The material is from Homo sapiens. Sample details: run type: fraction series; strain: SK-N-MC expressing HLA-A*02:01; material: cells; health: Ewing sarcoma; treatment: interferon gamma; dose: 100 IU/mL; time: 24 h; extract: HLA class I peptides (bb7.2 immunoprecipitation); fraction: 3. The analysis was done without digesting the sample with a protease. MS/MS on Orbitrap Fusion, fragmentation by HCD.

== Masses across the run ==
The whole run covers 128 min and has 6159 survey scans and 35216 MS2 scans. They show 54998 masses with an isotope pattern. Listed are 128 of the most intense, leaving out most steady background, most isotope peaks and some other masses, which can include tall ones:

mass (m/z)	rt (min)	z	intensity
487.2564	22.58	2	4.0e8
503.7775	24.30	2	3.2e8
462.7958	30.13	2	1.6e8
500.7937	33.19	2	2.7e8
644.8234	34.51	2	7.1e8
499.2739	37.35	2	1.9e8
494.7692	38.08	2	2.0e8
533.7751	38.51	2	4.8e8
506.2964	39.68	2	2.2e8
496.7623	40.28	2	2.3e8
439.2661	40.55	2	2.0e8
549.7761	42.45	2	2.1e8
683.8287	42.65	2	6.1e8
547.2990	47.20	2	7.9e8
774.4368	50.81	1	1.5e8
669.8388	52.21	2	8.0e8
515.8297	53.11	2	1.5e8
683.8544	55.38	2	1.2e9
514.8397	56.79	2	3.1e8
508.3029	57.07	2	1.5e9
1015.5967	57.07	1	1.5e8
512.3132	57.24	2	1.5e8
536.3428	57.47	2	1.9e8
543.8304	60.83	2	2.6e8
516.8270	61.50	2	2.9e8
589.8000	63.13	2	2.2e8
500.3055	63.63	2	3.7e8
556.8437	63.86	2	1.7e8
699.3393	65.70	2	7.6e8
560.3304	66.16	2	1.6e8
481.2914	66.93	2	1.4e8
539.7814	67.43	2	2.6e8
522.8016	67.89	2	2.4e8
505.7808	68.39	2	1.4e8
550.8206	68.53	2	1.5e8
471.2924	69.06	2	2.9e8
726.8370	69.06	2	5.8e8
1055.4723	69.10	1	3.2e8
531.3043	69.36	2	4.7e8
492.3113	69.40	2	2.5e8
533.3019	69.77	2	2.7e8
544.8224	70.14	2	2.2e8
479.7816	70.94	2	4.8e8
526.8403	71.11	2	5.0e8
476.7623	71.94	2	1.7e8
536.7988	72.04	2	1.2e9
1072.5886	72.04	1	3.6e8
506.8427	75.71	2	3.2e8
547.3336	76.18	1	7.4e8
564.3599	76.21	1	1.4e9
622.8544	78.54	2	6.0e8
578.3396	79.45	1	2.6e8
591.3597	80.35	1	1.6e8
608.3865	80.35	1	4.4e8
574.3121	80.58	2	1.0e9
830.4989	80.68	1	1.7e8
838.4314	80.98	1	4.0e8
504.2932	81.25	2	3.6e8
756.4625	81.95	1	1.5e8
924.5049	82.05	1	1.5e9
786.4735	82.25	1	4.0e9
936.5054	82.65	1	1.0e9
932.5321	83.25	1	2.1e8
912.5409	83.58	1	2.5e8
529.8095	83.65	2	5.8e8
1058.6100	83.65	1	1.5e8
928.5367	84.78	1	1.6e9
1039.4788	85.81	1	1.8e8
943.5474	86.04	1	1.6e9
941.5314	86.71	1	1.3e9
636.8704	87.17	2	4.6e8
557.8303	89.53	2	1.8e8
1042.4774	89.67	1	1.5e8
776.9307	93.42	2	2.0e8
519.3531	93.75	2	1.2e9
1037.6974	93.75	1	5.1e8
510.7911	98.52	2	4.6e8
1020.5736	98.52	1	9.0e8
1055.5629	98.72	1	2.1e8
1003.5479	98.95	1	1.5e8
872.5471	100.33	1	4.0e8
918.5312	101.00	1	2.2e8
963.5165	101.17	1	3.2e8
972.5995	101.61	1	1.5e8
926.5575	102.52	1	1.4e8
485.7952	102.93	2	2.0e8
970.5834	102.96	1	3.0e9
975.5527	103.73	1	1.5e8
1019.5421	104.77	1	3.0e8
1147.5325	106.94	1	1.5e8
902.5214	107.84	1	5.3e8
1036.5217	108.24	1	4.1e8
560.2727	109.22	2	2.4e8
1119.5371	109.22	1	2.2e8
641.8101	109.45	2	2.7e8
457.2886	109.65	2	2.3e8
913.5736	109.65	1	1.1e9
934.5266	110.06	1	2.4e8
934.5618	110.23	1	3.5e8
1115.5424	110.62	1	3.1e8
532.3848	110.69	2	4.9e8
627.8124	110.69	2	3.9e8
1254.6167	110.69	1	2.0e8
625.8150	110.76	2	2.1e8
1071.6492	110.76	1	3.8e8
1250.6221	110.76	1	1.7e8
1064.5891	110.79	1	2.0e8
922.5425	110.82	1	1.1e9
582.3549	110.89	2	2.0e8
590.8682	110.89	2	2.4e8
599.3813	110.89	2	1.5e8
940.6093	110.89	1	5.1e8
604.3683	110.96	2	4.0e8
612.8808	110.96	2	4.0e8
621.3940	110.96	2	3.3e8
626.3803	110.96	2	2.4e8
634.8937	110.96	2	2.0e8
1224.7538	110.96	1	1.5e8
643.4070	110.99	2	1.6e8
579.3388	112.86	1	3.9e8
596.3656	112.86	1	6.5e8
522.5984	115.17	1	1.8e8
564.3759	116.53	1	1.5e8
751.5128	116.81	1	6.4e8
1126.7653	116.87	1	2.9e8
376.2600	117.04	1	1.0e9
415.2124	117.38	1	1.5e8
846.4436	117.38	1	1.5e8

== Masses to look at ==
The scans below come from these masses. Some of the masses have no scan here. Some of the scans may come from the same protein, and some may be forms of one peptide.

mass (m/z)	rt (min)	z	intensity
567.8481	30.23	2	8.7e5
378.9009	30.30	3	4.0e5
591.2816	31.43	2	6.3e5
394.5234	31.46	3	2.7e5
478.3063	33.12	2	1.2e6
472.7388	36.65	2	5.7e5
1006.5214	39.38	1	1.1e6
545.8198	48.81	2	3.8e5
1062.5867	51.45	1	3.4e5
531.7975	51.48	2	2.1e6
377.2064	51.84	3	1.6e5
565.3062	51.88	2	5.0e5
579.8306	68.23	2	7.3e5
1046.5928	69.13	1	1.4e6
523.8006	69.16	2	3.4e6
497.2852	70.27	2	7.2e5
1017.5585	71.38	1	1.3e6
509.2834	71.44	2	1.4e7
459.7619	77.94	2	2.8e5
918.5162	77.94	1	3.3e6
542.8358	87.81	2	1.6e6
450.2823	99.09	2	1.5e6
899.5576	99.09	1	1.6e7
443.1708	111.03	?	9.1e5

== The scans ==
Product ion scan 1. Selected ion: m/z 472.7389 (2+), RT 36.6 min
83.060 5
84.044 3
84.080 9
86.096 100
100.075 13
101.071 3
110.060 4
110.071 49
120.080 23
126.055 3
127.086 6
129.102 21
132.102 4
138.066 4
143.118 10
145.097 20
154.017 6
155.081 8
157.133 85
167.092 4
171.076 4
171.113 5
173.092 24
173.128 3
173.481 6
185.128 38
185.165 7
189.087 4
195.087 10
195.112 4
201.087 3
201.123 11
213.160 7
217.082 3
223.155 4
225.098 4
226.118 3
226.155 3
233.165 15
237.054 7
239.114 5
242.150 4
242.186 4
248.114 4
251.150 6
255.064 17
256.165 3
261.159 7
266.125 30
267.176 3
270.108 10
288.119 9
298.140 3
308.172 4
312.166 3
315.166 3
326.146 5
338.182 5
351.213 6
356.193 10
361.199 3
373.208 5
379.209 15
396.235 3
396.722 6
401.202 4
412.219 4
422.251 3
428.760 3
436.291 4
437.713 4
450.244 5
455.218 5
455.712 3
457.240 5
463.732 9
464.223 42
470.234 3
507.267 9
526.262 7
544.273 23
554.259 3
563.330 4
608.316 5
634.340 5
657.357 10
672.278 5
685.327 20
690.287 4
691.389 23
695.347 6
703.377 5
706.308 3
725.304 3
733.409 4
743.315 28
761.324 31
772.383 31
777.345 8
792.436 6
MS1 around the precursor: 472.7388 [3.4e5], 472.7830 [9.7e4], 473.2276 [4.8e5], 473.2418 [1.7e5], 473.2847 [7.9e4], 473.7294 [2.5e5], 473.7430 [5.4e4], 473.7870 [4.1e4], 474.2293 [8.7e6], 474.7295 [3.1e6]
Fragment annotation: {"immonium L/I": 86.096, "immonium H": 110.071, "y1": 132.102, "a2": 145.097, "b2-H2O": 155.081, "b2": 173.092, "y2-H2O": 201.123, "b3-H2O": 270.108, "b3": 288.119, "int. STH": 326.146, "y3-H2O": 338.182, "y3": 356.193, "a4": 373.208, "b4": 401.202, "y4": 457.240, "precursor-H2O++": 463.732, "precursor-NH3++": 464.223, "y5-H2O": 526.262, "y5": 544.273, "y6": 657.357, "y7": 772.383}
Best hit: ATDISTHSL (prob. 0.99)
Protein: Dual E2 ubiquitin-conjugating enzyme/E3 ubiquitin-protein ligase BIRC6 (BIRC6, Q9NR09)
Likely interfering peptide: KLPPPPPQA (2+, m/z 472.78): b2 242.186, y3 315.166, y4 412.219, b4 436.291, y7 703.377

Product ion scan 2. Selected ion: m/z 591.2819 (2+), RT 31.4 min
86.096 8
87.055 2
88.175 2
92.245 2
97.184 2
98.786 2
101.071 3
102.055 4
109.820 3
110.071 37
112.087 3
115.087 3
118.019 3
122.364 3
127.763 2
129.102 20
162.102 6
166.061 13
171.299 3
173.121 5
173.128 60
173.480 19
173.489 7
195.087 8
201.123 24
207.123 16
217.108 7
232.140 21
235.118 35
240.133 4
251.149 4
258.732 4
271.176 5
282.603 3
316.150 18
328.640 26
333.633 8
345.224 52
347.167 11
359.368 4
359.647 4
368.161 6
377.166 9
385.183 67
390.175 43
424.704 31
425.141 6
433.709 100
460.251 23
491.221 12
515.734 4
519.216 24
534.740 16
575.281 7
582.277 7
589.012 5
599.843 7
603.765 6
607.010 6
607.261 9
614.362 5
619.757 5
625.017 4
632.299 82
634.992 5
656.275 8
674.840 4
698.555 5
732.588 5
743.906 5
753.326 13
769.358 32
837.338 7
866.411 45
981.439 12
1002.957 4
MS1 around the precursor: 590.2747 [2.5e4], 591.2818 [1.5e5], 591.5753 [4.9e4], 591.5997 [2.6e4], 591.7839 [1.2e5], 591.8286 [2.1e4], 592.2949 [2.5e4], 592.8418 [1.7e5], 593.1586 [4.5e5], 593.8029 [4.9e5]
Fragment annotation: {"immonium L/I": 86.096, "immonium H": 110.071, "immonium R-NH3": 112.087, "a2": 173.128, "int. HG": 195.087, "b2": 201.123, "int. PH-CO": 207.123, "int. PH": 235.118, "y2-NH3": 271.176, "b3": 316.150, "y3": 345.224, "y7++": 385.183, "y8-H2O++": 424.704, "int. HGDD": 425.141, "y8++": 433.709, "y4": 460.251, "y9++": 491.221, "y5": 575.281, "precursor-H2O++": 582.277, "y6": 632.299, "y7": 769.358, "b8": 837.338, "y8": 866.411, "y9": 981.439}
Best hit: SLDPHGDDGRL (prob. 0.99)
Protein: Mediator of RNA polymerase II transcription subunit 26 (MED26, O95402)

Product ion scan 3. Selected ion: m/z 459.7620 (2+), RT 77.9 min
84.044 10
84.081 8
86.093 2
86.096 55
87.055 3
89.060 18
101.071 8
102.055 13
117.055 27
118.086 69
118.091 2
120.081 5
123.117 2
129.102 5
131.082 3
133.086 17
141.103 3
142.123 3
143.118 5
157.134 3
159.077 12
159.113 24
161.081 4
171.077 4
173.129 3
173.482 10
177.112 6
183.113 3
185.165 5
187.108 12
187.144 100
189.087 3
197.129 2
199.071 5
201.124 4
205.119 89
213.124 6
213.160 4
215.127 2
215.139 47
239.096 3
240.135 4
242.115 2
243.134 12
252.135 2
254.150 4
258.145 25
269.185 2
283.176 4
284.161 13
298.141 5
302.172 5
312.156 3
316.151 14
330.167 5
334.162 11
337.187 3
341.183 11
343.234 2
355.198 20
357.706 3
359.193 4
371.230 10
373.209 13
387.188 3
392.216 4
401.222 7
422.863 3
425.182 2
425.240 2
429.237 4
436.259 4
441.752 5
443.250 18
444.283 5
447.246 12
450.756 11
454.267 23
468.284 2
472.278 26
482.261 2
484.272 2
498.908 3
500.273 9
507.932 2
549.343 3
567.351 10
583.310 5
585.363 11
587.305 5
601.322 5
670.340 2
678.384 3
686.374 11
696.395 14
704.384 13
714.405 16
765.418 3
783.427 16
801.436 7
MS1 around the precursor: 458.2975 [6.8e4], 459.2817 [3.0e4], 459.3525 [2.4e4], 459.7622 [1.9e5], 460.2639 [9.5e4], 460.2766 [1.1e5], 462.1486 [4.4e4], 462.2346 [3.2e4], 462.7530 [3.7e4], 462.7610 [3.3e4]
Fragment annotation: {"immonium E-H2O": 84.044, "immonium L/I": 86.096, "immonium E": 102.055, "y1": 118.086, "int. SA-CO": 131.082, "int. SA": 159.077, "int. IS-CO": 173.129, "int. IS-H2O": 183.113, "int. VI-CO": 185.165, "y2-H2O": 187.108, "a2": 187.144, "b2-H2O": 197.129, "int. IS": 201.124, "y2": 205.119, "int. VI": 213.160, "b2": 215.139, "int. SAV-H2O": 240.135, "int. IE": 243.134, "int. SAV": 258.145, "b3-H2O": 284.161, "b3": 302.172, "int. IES-H2O": 312.156, "y3-H2O": 316.151, "int. IES": 330.167, "y3": 334.162, "b4-H2O": 355.198, "int. ISAV": 371.230, "b4": 373.209, "y4-H2O": 429.237, "a5": 444.283, "y4": 447.246, "precursor-H2O++": 450.756, "b5-H2O": 454.267, "b5": 472.278, "b6-H2O": 567.351, "b6": 585.363, "y7-H2O": 686.374, "b7-H2O": 696.395, "y7": 704.384, "b7": 714.405, "b8-H2O": 783.427, "b8": 801.436}
Best hit: TISAVIESV (prob. 0.99)
Protein: Dual E2 ubiquitin-conjugating enzyme/E3 ubiquitin-protein ligase BIRC6 (BIRC6, Q9NR09)

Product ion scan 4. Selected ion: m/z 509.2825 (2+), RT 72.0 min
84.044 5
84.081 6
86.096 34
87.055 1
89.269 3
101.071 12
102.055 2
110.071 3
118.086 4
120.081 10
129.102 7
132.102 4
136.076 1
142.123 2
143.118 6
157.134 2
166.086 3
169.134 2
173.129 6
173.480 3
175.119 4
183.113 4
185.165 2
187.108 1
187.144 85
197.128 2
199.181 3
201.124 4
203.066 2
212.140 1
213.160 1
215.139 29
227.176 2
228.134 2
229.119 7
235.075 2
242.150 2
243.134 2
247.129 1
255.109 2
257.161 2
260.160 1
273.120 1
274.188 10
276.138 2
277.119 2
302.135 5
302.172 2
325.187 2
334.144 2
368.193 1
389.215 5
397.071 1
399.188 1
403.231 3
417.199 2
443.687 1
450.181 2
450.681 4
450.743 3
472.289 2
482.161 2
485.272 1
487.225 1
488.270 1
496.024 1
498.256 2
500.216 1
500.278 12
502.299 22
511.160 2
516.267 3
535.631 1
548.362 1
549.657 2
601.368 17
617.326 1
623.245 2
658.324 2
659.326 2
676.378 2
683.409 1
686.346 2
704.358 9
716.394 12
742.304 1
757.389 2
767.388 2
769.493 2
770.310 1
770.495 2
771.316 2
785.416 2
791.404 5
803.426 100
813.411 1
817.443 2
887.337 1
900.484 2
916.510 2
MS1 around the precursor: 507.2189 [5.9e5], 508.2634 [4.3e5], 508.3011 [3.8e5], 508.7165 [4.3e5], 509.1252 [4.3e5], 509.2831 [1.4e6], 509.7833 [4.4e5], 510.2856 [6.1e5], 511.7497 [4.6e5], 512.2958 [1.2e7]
Fragment annotation: {"immonium L/I": 86.096, "y1": 118.086, "int. LS-CO": 173.129, "int. LS-H2O": 183.113, "int. VL-CO": 185.165, "a2": 187.144, "b2-H2O": 197.128, "int. LS": 201.124, "int. SD": 203.066, "int. VL": 213.160, "b2": 215.139, "int. LD": 229.119, "y2-NH3": 257.161, "y2": 274.188, "int. SDV": 302.135, "b3": 302.172, "y3": 389.215, "b4-H2O": 399.188, "b4": 417.199, "b8++": 450.743, "y4-NH3": 485.272, "a5": 488.270, "b5-H2O": 498.256, "precursor-H2O++": 500.278, "y4": 502.299, "b5": 516.267, "y5": 601.368, "y6": 716.394, "y7-H2O": 785.416, "y7": 803.426, "b8": 900.484, "y8": 916.510}
Best hit: TLSDVLDRV (prob. 0.99)
Protein: Dual E2 ubiquitin-conjugating enzyme/E3 ubiquitin-protein ligase BIRC6 (BIRC6, Q9NR09)
Likely interfering peptide: SM(ox)VPVQVQL (2+, m/z 508.78): y1 132.102, b2 235.075, y2 260.160, b3 334.144, b6 658.324, y6 683.409, b7 757.389

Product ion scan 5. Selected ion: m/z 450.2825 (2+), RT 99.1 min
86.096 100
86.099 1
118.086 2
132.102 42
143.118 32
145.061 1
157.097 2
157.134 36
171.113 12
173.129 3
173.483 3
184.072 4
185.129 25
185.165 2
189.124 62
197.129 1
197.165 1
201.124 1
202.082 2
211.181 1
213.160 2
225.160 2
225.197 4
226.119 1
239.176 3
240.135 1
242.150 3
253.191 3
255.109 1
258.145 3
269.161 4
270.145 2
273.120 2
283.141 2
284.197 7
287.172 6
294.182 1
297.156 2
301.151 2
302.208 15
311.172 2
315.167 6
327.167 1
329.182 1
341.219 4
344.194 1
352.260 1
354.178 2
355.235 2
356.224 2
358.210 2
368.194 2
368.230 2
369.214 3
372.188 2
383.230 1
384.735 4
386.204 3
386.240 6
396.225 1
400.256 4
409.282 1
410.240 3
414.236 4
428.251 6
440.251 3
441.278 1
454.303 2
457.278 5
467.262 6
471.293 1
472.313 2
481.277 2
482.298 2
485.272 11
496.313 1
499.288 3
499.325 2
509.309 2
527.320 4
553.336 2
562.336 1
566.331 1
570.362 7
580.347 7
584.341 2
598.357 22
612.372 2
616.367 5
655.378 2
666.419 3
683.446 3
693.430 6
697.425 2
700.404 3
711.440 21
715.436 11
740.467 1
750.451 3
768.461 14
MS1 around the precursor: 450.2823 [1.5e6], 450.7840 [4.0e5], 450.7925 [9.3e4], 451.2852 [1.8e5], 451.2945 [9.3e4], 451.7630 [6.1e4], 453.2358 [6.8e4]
Fragment annotation: {"immonium L/I": 86.096, "y1": 132.102, "int. GS": 145.061, "int. VG": 157.097, "a2": 157.134, "y2-H2O": 171.113, "int. GSG-H2O": 184.072, "b2": 185.129, "int. IV-CO": 185.165, "y2": 189.124, "int. GSG": 202.082, "int. IV": 213.160, "int. SGI-H2O": 240.135, "int. SGI": 258.145, "b3": 284.197, "int. VGSG": 301.151, "y3": 302.208, "int. GSGI": 315.167, "b4": 341.219, "a5": 400.256, "b5-H2O": 410.240, "b5": 428.251, "precursor-H2O++": 441.278, "a6": 457.278, "b6-H2O": 467.262, "y5": 472.313, "b6": 485.272, "a7": 570.362, "b7-H2O": 580.347, "b7": 598.357, "y7": 616.367, "a8": 683.446, "b8-H2O": 693.430, "y8-H2O": 697.425, "b8": 711.440, "y8": 715.436, "a9": 740.467, "b9-H2O": 750.451, "b9": 768.461}
Best hit: AIVGSGILGL (prob. 0.99)
Protein: Sodium-coupled neutral amino acid symporter 2 (SLC38A2, Q96QD8)

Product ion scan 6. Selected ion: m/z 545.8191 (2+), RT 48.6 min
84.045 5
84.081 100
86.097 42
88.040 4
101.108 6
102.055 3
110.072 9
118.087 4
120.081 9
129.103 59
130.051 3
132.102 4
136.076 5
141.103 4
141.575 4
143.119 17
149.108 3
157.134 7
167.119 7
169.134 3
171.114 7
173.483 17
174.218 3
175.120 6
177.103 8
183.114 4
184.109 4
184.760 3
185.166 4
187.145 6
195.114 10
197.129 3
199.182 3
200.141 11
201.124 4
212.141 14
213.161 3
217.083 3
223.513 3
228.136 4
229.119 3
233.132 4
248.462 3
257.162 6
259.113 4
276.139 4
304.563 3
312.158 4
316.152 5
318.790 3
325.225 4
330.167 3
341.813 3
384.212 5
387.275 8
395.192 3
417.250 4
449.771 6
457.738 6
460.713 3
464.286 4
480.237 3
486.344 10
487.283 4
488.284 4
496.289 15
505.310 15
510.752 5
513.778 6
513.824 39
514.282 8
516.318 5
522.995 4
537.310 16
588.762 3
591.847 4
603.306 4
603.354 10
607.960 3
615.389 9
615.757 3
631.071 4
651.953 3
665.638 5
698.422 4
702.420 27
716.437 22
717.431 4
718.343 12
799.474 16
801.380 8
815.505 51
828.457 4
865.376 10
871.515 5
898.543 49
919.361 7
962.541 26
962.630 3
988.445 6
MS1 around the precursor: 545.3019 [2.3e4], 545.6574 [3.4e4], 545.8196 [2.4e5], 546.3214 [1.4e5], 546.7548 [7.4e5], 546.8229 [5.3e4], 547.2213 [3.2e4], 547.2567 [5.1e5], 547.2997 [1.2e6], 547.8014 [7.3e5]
Fragment annotation: {"immonium E-H2O": 84.045, "immonium K-NH3": 84.081, "immonium L/I": 86.097, "a1": 101.108, "immonium E": 102.055, "y1": 118.087, "b2-CH4SO": 212.141, "y2-NH3": 257.162, "b2-NH3": 259.113, "b2": 276.139, "int. LSE-H2O": 312.158, "int. SEV": 316.152, "b3-CH4SO": 325.225, "int. LSE": 330.167, "y3": 387.275, "y4": 486.344, "b8++": 487.283, "precursor-CH4SO++": 513.824, "precursor-NH3++": 537.310, "y5": 615.389, "y6": 702.420, "y7": 815.505, "y8-CH4SO": 898.543, "y8": 962.541}
Best hit: KM(ox)LSEVLRV (prob. 0.99)
Protein: Platelet endothelial cell adhesion molecule (PECAM1, P16284)

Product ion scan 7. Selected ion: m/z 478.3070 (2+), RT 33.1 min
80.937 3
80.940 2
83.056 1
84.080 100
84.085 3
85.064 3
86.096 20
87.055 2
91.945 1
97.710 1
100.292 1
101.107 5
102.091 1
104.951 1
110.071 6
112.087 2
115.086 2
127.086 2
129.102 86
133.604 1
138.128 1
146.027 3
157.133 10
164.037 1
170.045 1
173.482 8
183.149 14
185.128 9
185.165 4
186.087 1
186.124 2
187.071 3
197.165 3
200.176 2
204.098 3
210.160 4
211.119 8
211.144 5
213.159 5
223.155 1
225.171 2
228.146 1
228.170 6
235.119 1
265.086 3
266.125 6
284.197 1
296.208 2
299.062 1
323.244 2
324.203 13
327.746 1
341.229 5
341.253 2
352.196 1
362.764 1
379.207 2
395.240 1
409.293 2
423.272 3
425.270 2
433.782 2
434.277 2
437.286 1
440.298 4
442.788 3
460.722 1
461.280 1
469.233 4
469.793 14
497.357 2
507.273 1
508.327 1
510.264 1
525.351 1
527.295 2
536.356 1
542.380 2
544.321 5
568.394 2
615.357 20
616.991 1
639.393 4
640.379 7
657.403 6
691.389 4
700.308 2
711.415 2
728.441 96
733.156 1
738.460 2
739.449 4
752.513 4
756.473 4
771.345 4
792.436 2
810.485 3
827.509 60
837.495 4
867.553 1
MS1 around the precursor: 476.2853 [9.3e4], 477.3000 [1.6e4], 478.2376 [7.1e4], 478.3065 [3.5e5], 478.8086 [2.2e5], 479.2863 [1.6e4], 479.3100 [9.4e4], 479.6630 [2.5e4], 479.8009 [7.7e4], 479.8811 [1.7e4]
Fragment annotation: {"immonium K-NH3": 84.080, "immonium L/I": 86.096, "immonium N": 87.055, "a1": 101.107, "immonium R-NH3": 112.087, "y2-H2O": 186.087, "y2-NH3": 187.071, "a2": 200.176, "y2": 204.098, "b2-H2O": 210.160, "b2-NH3": 211.144, "b2": 228.170, "int. VLA": 284.197, "b3-H2O": 323.244, "int. LAR": 341.229, "b3": 341.253, "b8-NH3++": 425.270, "b8++": 433.782, "int. VLAR": 440.298, "precursor-NH3++": 469.793, "y5-NH3": 527.295, "y5": 544.321, "b5": 568.394, "y6": 615.357, "y7-NH3": 711.415, "y7": 728.441, "b7": 752.513, "y8-NH3": 810.485, "y8": 827.509}
Best hit: KVLARIANA (prob. 0.99)
Protein: Dual E2 ubiquitin-conjugating enzyme/E3 ubiquitin-protein ligase BIRC6 (BIRC6, Q9NR09)

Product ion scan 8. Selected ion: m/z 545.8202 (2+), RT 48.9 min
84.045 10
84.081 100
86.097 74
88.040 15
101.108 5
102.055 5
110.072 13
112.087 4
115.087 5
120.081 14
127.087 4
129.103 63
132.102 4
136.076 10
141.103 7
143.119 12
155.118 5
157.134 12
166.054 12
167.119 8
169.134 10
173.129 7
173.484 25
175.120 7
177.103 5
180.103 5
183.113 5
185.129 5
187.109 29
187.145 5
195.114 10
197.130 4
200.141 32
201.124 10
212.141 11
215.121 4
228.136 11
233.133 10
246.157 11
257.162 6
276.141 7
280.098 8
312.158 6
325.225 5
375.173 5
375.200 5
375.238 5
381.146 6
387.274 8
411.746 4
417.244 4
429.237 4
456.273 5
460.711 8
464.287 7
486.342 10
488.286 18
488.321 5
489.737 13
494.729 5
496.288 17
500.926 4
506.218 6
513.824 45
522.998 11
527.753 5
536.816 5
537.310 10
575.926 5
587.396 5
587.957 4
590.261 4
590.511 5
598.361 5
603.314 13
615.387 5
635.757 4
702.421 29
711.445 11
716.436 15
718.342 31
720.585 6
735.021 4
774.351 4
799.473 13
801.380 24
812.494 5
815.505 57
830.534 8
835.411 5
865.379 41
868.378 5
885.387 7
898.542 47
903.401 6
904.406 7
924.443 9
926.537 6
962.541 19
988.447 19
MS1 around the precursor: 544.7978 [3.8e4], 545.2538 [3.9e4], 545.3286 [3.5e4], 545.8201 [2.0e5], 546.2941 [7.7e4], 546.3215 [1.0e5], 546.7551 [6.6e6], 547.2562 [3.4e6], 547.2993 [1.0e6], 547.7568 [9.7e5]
Same precursor as scan 6 and at about the same time. Shared peaks include that scan's b2, y3, y4, y5, y6, y7 and y8.
Fragment annotation: {"immonium E-H2O": 84.045, "immonium K-NH3": 84.081, "immonium L/I": 86.097, "a1": 101.108, "immonium E": 102.055, "immonium R-NH3": 112.087, "b2-CH4SO": 212.141, "y2-NH3": 257.162, "b2": 276.141, "b3-CH4SO": 325.225, "y3": 387.274, "y4": 486.342, "precursor-CH4SO++": 513.824, "precursor-H2O++": 536.816, "precursor-NH3++": 537.310, "y5-NH3": 598.361, "y5": 615.387, "y6": 702.421, "y7": 815.505, "y8-CH4SO": 898.542, "y8": 962.541}
Best hit: KM(ox)LSEVLRV (prob. 0.99)
Protein: Platelet endothelial cell adhesion molecule (PECAM1, P16284)
Likely interfering peptide: NLM(ox)DDIERA (2+, m/z 546.75): b2 228.136, y2 246.157, b3 375.173, y3 375.200, y4 488.286, y5 603.314, y6 718.342, y7 865.379

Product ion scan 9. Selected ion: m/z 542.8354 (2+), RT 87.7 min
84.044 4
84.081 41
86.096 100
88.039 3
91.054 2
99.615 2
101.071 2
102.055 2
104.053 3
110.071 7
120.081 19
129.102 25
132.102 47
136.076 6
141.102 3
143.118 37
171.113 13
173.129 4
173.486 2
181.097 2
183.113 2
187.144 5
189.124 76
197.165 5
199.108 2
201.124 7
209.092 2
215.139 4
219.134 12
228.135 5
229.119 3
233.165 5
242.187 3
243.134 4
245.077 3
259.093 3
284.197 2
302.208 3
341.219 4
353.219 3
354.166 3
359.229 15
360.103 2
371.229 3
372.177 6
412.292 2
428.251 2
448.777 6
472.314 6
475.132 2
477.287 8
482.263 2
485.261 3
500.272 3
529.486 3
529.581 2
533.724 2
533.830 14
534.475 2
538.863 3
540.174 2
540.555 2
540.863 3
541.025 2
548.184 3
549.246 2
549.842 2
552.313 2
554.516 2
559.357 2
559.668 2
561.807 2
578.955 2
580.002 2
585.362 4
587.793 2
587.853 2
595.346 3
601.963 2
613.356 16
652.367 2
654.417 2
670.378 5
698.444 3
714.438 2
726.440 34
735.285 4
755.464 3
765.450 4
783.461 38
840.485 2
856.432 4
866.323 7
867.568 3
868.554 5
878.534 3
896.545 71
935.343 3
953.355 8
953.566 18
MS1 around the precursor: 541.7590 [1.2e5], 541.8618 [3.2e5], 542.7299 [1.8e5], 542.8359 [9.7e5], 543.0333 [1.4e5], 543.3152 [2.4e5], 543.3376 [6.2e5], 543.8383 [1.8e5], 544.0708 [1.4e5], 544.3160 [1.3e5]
Fragment annotation: {"immonium E-H2O": 84.044, "immonium K-NH3": 84.081, "immonium L/I": 86.096, "immonium E": 102.055, "y1": 132.102, "y2-H2O": 171.113, "y2": 189.124, "int. LE-CO": 215.139, "int. GIG": 228.135, "b2": 242.187, "int. LE": 243.134, "int. EE": 259.093, "y3-H2O": 284.197, "y3": 302.208, "y4-H2O": 341.219, "b3-H2O": 353.219, "int. LEE-H2O": 354.166, "y4": 359.229, "b3": 371.229, "int. LEE": 372.177, "b8++": 448.777, "y5": 472.314, "b9++": 477.287, "b4-H2O": 482.263, "int. LEEL": 485.261, "b4": 500.272, "precursor-H2O++": 533.830, "a5": 585.362, "b5-H2O": 595.346, "b5": 613.356, "a6": 698.444, "y7": 714.438, "b6": 726.440, "a7": 755.464, "b7-H2O": 765.450, "b7": 783.461, "a8": 868.554, "b8-H2O": 878.534, "b8": 896.545, "b9": 953.566}
Best hit: KLEELIGIGL (prob. 0.99)
Protein: Spatacsin (SPG11, Q96JI7)

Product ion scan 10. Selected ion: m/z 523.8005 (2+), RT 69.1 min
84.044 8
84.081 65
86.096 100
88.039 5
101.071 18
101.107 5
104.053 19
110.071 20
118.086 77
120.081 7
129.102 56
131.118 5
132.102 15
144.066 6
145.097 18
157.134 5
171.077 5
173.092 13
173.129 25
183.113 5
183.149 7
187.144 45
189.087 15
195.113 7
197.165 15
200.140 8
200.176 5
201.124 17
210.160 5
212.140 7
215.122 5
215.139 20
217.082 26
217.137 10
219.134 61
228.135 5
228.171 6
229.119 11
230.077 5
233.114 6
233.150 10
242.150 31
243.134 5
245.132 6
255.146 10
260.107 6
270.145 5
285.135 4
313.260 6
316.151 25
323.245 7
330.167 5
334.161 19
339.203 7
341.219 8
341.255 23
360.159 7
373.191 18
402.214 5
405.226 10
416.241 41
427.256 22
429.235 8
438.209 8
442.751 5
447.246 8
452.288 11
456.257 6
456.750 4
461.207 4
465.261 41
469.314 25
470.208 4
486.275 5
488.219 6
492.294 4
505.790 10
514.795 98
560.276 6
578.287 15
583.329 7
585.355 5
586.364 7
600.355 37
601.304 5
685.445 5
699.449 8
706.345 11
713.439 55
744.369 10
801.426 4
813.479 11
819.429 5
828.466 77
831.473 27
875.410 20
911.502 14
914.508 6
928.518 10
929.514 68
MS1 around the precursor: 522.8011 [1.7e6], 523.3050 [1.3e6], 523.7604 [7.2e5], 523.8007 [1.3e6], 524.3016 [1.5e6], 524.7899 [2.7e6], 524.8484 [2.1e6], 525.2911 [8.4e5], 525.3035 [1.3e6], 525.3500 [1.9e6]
Fragment annotation: {"immonium Q-NH3": 84.044, "immonium K-NH3": 84.081, "immonium L/I": 86.096, "immonium D": 88.039, "immonium Q": 101.071, "a1": 101.107, "immonium M": 104.053, "y1": 118.086, "int. DT-CO": 189.087, "a2": 200.176, "y2-H2O": 201.124, "b2-H2O": 210.160, "int. DT": 217.082, "int. ML-CO": 217.137, "y2": 219.134, "b2": 228.171, "int. LD": 229.119, "int. LQ": 242.150, "int. ML": 245.132, "int. QM": 260.107, "a3": 313.260, "y3-H2O": 316.151, "b3-H2O": 323.245, "int. LDT": 330.167, "y3": 334.161, "int. VLQ": 341.219, "b3": 341.255, "int. MLD": 360.159, "int. LQM": 373.191, "y4-H2O": 429.235, "y4": 447.246, "b4-NH3": 452.288, "b8-H2O++": 456.257, "b8-NH3++": 456.750, "int. MLDT": 461.207, "b8++": 465.261, "b4": 469.314, "int. LQML": 486.275, "int. QMLD": 488.219, "precursor-H2O++": 514.795, "y5-H2O": 560.276, "y5": 578.287, "b5-NH3": 583.329, "b5": 600.355, "a6": 685.445, "y6": 706.345, "b6": 713.439, "y7-H2O": 801.426, "y7": 819.429, "b7": 828.466, "b8-H2O": 911.502, "b8": 929.514}
Best hit: KVLQMLDTV (prob. 0.99)
Protein: Kinase D-interacting substrate of 220 kDa (KIDINS220, Q9ULH0)

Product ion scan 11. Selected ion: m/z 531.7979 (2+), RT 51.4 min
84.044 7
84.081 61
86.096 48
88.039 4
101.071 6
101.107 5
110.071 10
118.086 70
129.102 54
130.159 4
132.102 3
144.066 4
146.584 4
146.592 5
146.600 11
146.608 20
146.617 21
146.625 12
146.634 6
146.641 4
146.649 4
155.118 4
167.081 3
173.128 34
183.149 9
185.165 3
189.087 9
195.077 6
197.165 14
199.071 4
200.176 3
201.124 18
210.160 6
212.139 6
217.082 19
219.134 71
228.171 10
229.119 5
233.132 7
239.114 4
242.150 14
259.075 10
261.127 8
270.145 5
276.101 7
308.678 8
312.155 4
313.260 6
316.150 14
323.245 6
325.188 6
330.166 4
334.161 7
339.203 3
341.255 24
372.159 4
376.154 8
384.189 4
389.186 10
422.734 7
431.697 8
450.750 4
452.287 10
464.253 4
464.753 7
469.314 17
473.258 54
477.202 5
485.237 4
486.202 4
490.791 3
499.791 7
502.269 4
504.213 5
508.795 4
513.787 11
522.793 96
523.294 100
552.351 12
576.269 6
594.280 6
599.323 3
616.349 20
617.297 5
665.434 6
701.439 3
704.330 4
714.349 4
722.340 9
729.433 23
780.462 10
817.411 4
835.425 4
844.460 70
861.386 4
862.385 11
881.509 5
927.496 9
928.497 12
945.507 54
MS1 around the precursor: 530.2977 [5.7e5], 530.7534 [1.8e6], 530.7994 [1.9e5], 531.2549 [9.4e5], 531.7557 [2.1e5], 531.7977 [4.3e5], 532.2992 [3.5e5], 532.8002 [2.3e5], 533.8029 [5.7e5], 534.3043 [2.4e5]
Compared with scan 10, the neutral mass is about 15.99 Da heavier. The peaks in common include scan 10's b2, b3, b4, y1, y2 and y3. Shifted by that mass, divided by the ion's charge: scan 10's b5 to 616.349, b6 to 729.433, b7 to 844.460, b8 to 945.507, b8++ to 473.258.
Fragment annotation: {"immonium Q-NH3": 84.044, "immonium K-NH3": 84.081, "immonium L/I": 86.096, "immonium D": 88.039, "immonium Q": 101.071, "a1": 101.107, "y1": 118.086, "int. DT-CO": 189.087, "int. DT-H2O": 199.071, "a2": 200.176, "y2-H2O": 201.124, "b2-H2O": 210.160, "int. DT": 217.082, "y2": 219.134, "b2": 228.171, "int. LD": 229.119, "int. M(ox)L-CO": 233.132, "int. LQ": 242.150, "int. M(ox)L": 261.127, "int. QM(ox)": 276.101, "b5++": 308.678, "int. LDT-H2O": 312.155, "a3": 313.260, "y3-H2O": 316.150, "b3-H2O": 323.245, "int. LDT": 330.166, "y3": 334.161, "b3": 341.255, "int. M(ox)LD": 376.154, "int. LQM(ox)": 389.186, "b7++": 422.734, "b4-NH3": 452.287, "b8-H2O++": 464.253, "b4": 469.314, "b8++": 473.258, "int. M(ox)LDT": 477.202, "int. LQM(ox)L": 502.269, "int. QM(ox)LD": 504.213, "precursor-H2O++": 522.793, "precursor-H2O++ iso1": 523.294, "b5-CH4SO": 552.351, "y5-H2O": 576.269, "y5": 594.280, "b5-NH3": 599.323, "b5": 616.349, "b6-CH4SO": 665.434, "a6": 701.439, "y6-H2O": 704.330, "y6": 722.340, "b6": 729.433, "b7-CH4SO": 780.462, "y7-H2O": 817.411, "y7": 835.425, "b7": 844.460, "b8-CH4SO": 881.509, "b8-H2O": 927.496, "b8": 945.507}
Best hit: KVLQM(ox)LDTV (prob. 0.99)
Protein: Kinase D-interacting substrate of 220 kDa (KIDINS220, Q9ULH0)

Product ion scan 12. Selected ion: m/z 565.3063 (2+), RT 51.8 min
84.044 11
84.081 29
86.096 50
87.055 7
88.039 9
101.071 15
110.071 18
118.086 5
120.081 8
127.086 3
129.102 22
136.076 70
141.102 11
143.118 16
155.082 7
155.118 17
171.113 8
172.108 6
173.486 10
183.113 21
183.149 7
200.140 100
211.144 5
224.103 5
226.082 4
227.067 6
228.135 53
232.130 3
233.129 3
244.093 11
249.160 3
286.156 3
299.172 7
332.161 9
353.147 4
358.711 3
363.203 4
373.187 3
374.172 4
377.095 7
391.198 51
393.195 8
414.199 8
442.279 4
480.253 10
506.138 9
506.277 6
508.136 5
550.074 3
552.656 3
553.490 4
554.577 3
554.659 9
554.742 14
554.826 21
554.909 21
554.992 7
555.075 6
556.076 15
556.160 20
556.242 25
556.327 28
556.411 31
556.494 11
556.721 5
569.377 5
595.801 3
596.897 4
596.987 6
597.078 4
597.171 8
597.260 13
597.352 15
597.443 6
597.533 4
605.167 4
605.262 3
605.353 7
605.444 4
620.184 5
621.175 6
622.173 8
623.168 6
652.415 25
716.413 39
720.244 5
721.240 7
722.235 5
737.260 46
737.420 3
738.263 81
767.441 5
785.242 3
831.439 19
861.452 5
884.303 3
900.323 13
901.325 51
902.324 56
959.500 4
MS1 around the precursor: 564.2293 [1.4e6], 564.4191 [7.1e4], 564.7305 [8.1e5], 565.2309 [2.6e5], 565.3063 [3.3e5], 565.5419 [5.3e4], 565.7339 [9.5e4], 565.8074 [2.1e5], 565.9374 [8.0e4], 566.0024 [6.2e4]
Fragment annotation: {"immonium Q-NH3": 84.044, "immonium L/I": 86.096, "immonium D": 88.039, "immonium Q": 101.071, "a2": 143.118, "b2": 171.113, "b3": 299.172, "y6++": 358.711, "y3": 393.195, "b4": 414.199, "y4-CH4SO": 442.279, "y8++": 480.253, "y4": 506.277, "y6-CH4SO": 652.415, "y6": 716.413, "b7": 737.420, "y7-CH4SO": 767.441, "y7": 831.439, "y8": 959.500}
Best hit: GLQDPIIARM(ox) (prob. 0.90)
Protein: Kinase D-interacting substrate of 220 kDa (KIDINS220, Q9ULH0)

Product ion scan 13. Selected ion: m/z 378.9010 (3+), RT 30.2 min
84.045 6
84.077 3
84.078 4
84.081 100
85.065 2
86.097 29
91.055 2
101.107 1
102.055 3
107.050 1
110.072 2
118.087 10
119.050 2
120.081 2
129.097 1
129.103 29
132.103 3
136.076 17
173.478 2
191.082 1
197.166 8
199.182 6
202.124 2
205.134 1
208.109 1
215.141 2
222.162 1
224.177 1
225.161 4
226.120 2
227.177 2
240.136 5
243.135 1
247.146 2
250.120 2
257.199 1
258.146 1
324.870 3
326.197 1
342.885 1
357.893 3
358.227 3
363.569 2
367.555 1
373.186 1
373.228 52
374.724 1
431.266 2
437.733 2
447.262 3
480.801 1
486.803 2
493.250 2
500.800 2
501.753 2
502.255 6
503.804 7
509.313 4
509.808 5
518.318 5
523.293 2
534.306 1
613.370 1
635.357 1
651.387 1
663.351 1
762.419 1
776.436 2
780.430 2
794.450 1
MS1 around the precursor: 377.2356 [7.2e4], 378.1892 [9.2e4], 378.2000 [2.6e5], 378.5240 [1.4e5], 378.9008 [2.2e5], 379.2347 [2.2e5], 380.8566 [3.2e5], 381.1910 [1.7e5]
Fragment annotation: {"immonium E-H2O": 84.045, "immonium K-NH3": 84.081, "immonium L/I": 86.097, "a1": 101.107, "immonium E": 102.055, "y1": 118.087, "immonium Y": 136.076, "b2-H2O": 224.177, "b2-NH3": 225.161, "y5++": 326.197, "precursor-NH3+++": 373.228, "y7++": 447.262, "b8-NH3++": 500.800, "y8++": 503.804, "b8++": 509.313, "y4": 523.293, "int. KKNY": 534.306, "y5": 651.387, "y6-H2O": 762.419, "y6": 780.430}
Best hit: KLLEKKNYV (prob. 0.99)
Protein: E3 ubiquitin-protein ligase TRIM33 (TRIM33, Q9UPN9)

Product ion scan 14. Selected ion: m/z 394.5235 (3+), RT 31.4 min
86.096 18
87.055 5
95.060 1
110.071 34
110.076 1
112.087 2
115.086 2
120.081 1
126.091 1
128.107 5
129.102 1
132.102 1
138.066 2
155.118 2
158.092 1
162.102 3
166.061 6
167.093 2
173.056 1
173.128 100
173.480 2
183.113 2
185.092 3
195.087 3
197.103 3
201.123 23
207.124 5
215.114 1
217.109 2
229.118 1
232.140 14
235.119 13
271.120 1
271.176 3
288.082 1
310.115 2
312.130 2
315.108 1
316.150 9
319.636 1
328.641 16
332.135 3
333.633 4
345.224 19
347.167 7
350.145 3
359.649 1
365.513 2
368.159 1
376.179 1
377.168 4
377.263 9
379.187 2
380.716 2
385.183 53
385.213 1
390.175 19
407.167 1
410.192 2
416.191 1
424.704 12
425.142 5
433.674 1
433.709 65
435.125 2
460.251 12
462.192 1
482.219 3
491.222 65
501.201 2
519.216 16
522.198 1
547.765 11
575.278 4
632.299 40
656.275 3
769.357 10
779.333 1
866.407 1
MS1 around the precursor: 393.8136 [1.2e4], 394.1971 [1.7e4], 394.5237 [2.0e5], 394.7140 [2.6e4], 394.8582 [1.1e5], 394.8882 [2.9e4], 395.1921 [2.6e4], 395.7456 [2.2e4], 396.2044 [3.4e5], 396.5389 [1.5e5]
The same neutral mass as scan 2, at another charge and at about the same time. Recurring here: scan 2's y4, y5, y6, y7, y7++, y8, y8++ and y9++.
Fragment annotation: {"immonium L/I": 86.096, "immonium H": 110.071, "immonium R-NH3": 112.087, "y1": 132.102, "int. HG-CO": 167.093, "int. GD": 173.056, "a2": 173.128, "b2-H2O": 183.113, "int. HG": 195.087, "b2": 201.123, "int. PH-CO": 207.124, "int. LD": 229.118, "int. PH": 235.119, "y2-NH3": 271.176, "int. GDD": 288.082, "int. HGD": 310.115, "b3": 316.150, "y3": 345.224, "int. DPH": 350.145, "y10+++": 365.513, "y7-H2O++": 376.179, "y7++": 385.183, "int. DPHG": 407.167, "y8-H2O++": 424.704, "int. HGDD": 425.142, "y8++": 433.709, "y4": 460.251, "y9-H2O++": 482.219, "y9++": 491.222, "int. PHGDD": 522.198, "y10++": 547.765, "y5": 575.278, "y6": 632.299, "y7": 769.357, "y8": 866.407}
Best hit: SLDPHGDDGRL (prob. 0.99)
Protein: Mediator of RNA polymerase II transcription subunit 26 (MED26, O95402)

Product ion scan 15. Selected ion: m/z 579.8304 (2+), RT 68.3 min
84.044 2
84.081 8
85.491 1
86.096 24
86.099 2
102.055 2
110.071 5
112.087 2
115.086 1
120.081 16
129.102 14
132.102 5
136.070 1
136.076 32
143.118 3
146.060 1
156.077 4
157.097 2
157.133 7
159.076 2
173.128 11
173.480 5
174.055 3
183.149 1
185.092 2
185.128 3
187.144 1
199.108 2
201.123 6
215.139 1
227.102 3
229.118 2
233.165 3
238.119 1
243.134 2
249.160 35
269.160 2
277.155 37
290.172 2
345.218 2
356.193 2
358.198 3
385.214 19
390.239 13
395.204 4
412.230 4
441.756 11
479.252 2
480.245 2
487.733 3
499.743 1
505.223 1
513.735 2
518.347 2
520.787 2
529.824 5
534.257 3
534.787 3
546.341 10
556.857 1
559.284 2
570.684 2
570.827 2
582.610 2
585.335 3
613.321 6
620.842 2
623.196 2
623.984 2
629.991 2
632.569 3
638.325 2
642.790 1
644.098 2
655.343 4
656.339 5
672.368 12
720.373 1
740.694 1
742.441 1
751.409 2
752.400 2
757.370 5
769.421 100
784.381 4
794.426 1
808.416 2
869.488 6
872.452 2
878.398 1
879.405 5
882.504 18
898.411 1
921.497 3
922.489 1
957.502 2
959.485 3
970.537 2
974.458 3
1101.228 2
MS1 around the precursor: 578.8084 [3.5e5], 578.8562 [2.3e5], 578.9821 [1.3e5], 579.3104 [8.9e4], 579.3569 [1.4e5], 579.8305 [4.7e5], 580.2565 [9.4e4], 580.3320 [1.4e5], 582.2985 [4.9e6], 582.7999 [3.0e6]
Fragment annotation: {"immonium E-H2O": 84.044, "immonium L/I": 86.096, "immonium E": 102.055, "immonium R-NH3": 112.087, "y1": 132.102, "immonium Y": 136.076, "int. PS-CO": 157.097, "int. SA": 159.076, "int. PS": 185.092, "int. PE-CO": 199.108, "int. PE": 227.102, "y2-H2O": 243.134, "a2": 249.160, "b2": 277.155, "y3": 358.198, "y7++": 385.214, "b3": 390.239, "int. PSAR": 412.230, "y8++": 441.756, "precursor-H2O++": 570.827, "y5": 585.335, "int. PSARPE": 638.325, "y6-NH3": 655.343, "y6": 672.368, "y7-H2O": 751.409, "y7-NH3": 752.400, "y7": 769.421, "y8": 882.504}
Best hit: YLLPSARPEL (prob. 0.99)
Protein: Dual E2 ubiquitin-conjugating enzyme/E3 ubiquitin-protein ligase BIRC6 (BIRC6, Q9NR09)

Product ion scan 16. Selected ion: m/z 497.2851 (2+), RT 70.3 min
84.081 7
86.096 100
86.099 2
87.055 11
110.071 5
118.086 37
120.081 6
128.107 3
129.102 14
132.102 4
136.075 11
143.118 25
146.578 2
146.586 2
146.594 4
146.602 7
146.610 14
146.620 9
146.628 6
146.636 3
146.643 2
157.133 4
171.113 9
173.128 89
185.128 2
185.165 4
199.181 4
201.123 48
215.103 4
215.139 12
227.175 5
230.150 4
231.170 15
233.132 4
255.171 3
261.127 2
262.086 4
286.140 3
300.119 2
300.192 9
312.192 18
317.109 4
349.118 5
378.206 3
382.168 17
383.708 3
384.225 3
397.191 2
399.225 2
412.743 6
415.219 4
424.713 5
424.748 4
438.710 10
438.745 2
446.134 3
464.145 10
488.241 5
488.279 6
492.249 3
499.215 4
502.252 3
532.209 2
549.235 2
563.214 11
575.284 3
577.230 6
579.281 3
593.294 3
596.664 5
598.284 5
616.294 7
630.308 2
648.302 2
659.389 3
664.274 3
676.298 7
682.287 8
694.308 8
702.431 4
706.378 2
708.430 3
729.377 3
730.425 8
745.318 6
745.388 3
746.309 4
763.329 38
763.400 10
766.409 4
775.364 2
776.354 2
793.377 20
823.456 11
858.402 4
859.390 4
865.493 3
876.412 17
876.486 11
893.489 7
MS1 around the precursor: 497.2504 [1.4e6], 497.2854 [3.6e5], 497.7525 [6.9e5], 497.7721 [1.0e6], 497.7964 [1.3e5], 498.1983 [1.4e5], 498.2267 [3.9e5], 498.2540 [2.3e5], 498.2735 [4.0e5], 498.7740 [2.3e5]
Fragment annotation: {"immonium K-NH3": 84.081, "immonium L/I": 86.096, "y1": 118.086, "immonium F": 120.081, "a2": 143.118, "b2": 171.113, "y2": 231.170, "b3": 286.140, "b8++": 438.745, "precursor-H2O++": 488.279, "y6": 708.430, "b7-H2O": 745.388, "b7": 763.400, "y7": 823.456, "b8": 876.486}
Best hit: GLDTTKFIV (prob. 0.99)
Protein: Hydroxyacyl-coenzyme A dehydrogenase, mitochondrial (HADH, Q16836)
Likely interfering peptide: SLVDSNM(ox)LV (2+, m/z 497.25): b2 201.123, b3 300.192, y3 378.206, b4 415.219, y4 492.249, b5 502.252, y5 579.281, b6 616.294, y6 694.308, b7 763.329, y7 793.377, b8 876.412

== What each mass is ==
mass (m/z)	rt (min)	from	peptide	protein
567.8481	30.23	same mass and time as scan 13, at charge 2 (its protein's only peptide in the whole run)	KLLEKKNYV	TRIM33 (rests on one peptide)
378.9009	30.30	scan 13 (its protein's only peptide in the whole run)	KLLEKKNYV	TRIM33 (rests on one peptide)
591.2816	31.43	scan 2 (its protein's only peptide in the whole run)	SLDPHGDDGRL	MED26 (rests on one peptide)
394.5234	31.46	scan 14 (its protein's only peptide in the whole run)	SLDPHGDDGRL	MED26 (rests on one peptide)
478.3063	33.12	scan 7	KVLARIANA	BIRC6
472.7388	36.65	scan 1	ATDISTHSL	BIRC6
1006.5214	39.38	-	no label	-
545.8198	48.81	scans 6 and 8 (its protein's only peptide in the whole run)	KM(ox)LSEVLRV	PECAM1 (rests on one peptide)
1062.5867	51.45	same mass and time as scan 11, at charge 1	KVLQM(ox)LDTV	KIDINS220
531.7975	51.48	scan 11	KVLQM(ox)LDTV	KIDINS220
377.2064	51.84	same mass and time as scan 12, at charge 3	GLQDPIIARM(ox)	KIDINS220
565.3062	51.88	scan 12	GLQDPIIARM(ox)	KIDINS220
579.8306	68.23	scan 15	YLLPSARPEL	BIRC6
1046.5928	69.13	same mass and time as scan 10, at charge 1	KVLQMLDTV	KIDINS220
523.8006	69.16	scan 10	KVLQMLDTV	KIDINS220
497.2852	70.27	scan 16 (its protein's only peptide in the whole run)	GLDTTKFIV	HADH (rests on one peptide)
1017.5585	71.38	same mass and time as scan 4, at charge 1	TLSDVLDRV	BIRC6
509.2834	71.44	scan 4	TLSDVLDRV	BIRC6
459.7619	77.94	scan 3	TISAVIESV	BIRC6
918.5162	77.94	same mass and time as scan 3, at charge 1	TISAVIESV	BIRC6
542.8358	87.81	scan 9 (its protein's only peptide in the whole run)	KLEELIGIGL	SPG11 (rests on one peptide)
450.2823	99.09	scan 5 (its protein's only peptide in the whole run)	AIVGSGILGL	SLC38A2 (rests on one peptide)
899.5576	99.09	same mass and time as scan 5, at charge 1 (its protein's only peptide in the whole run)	AIVGSGILGL	SLC38A2 (rests on one peptide)
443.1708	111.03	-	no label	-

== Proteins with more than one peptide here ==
- Scans 1, 3, 4, 7 and 15: 5 peptides of Dual E2 ubiquitin-conjugating enzyme/E3 ubiquitin-protein ligase BIRC6 (BIRC6, Q9NR09). These scans cover residues 261-270, 1834-1842, 2356-2364, 2855-2863 and 3865-3873 of its 4857 residues.
- Scans 10, 11 and 12: 2 peptides of Kinase D-interacting substrate of 220 kDa (KIDINS220, Q9ULH0). These scans cover residues 783-791 and 1634-1643 of its 1771 residues.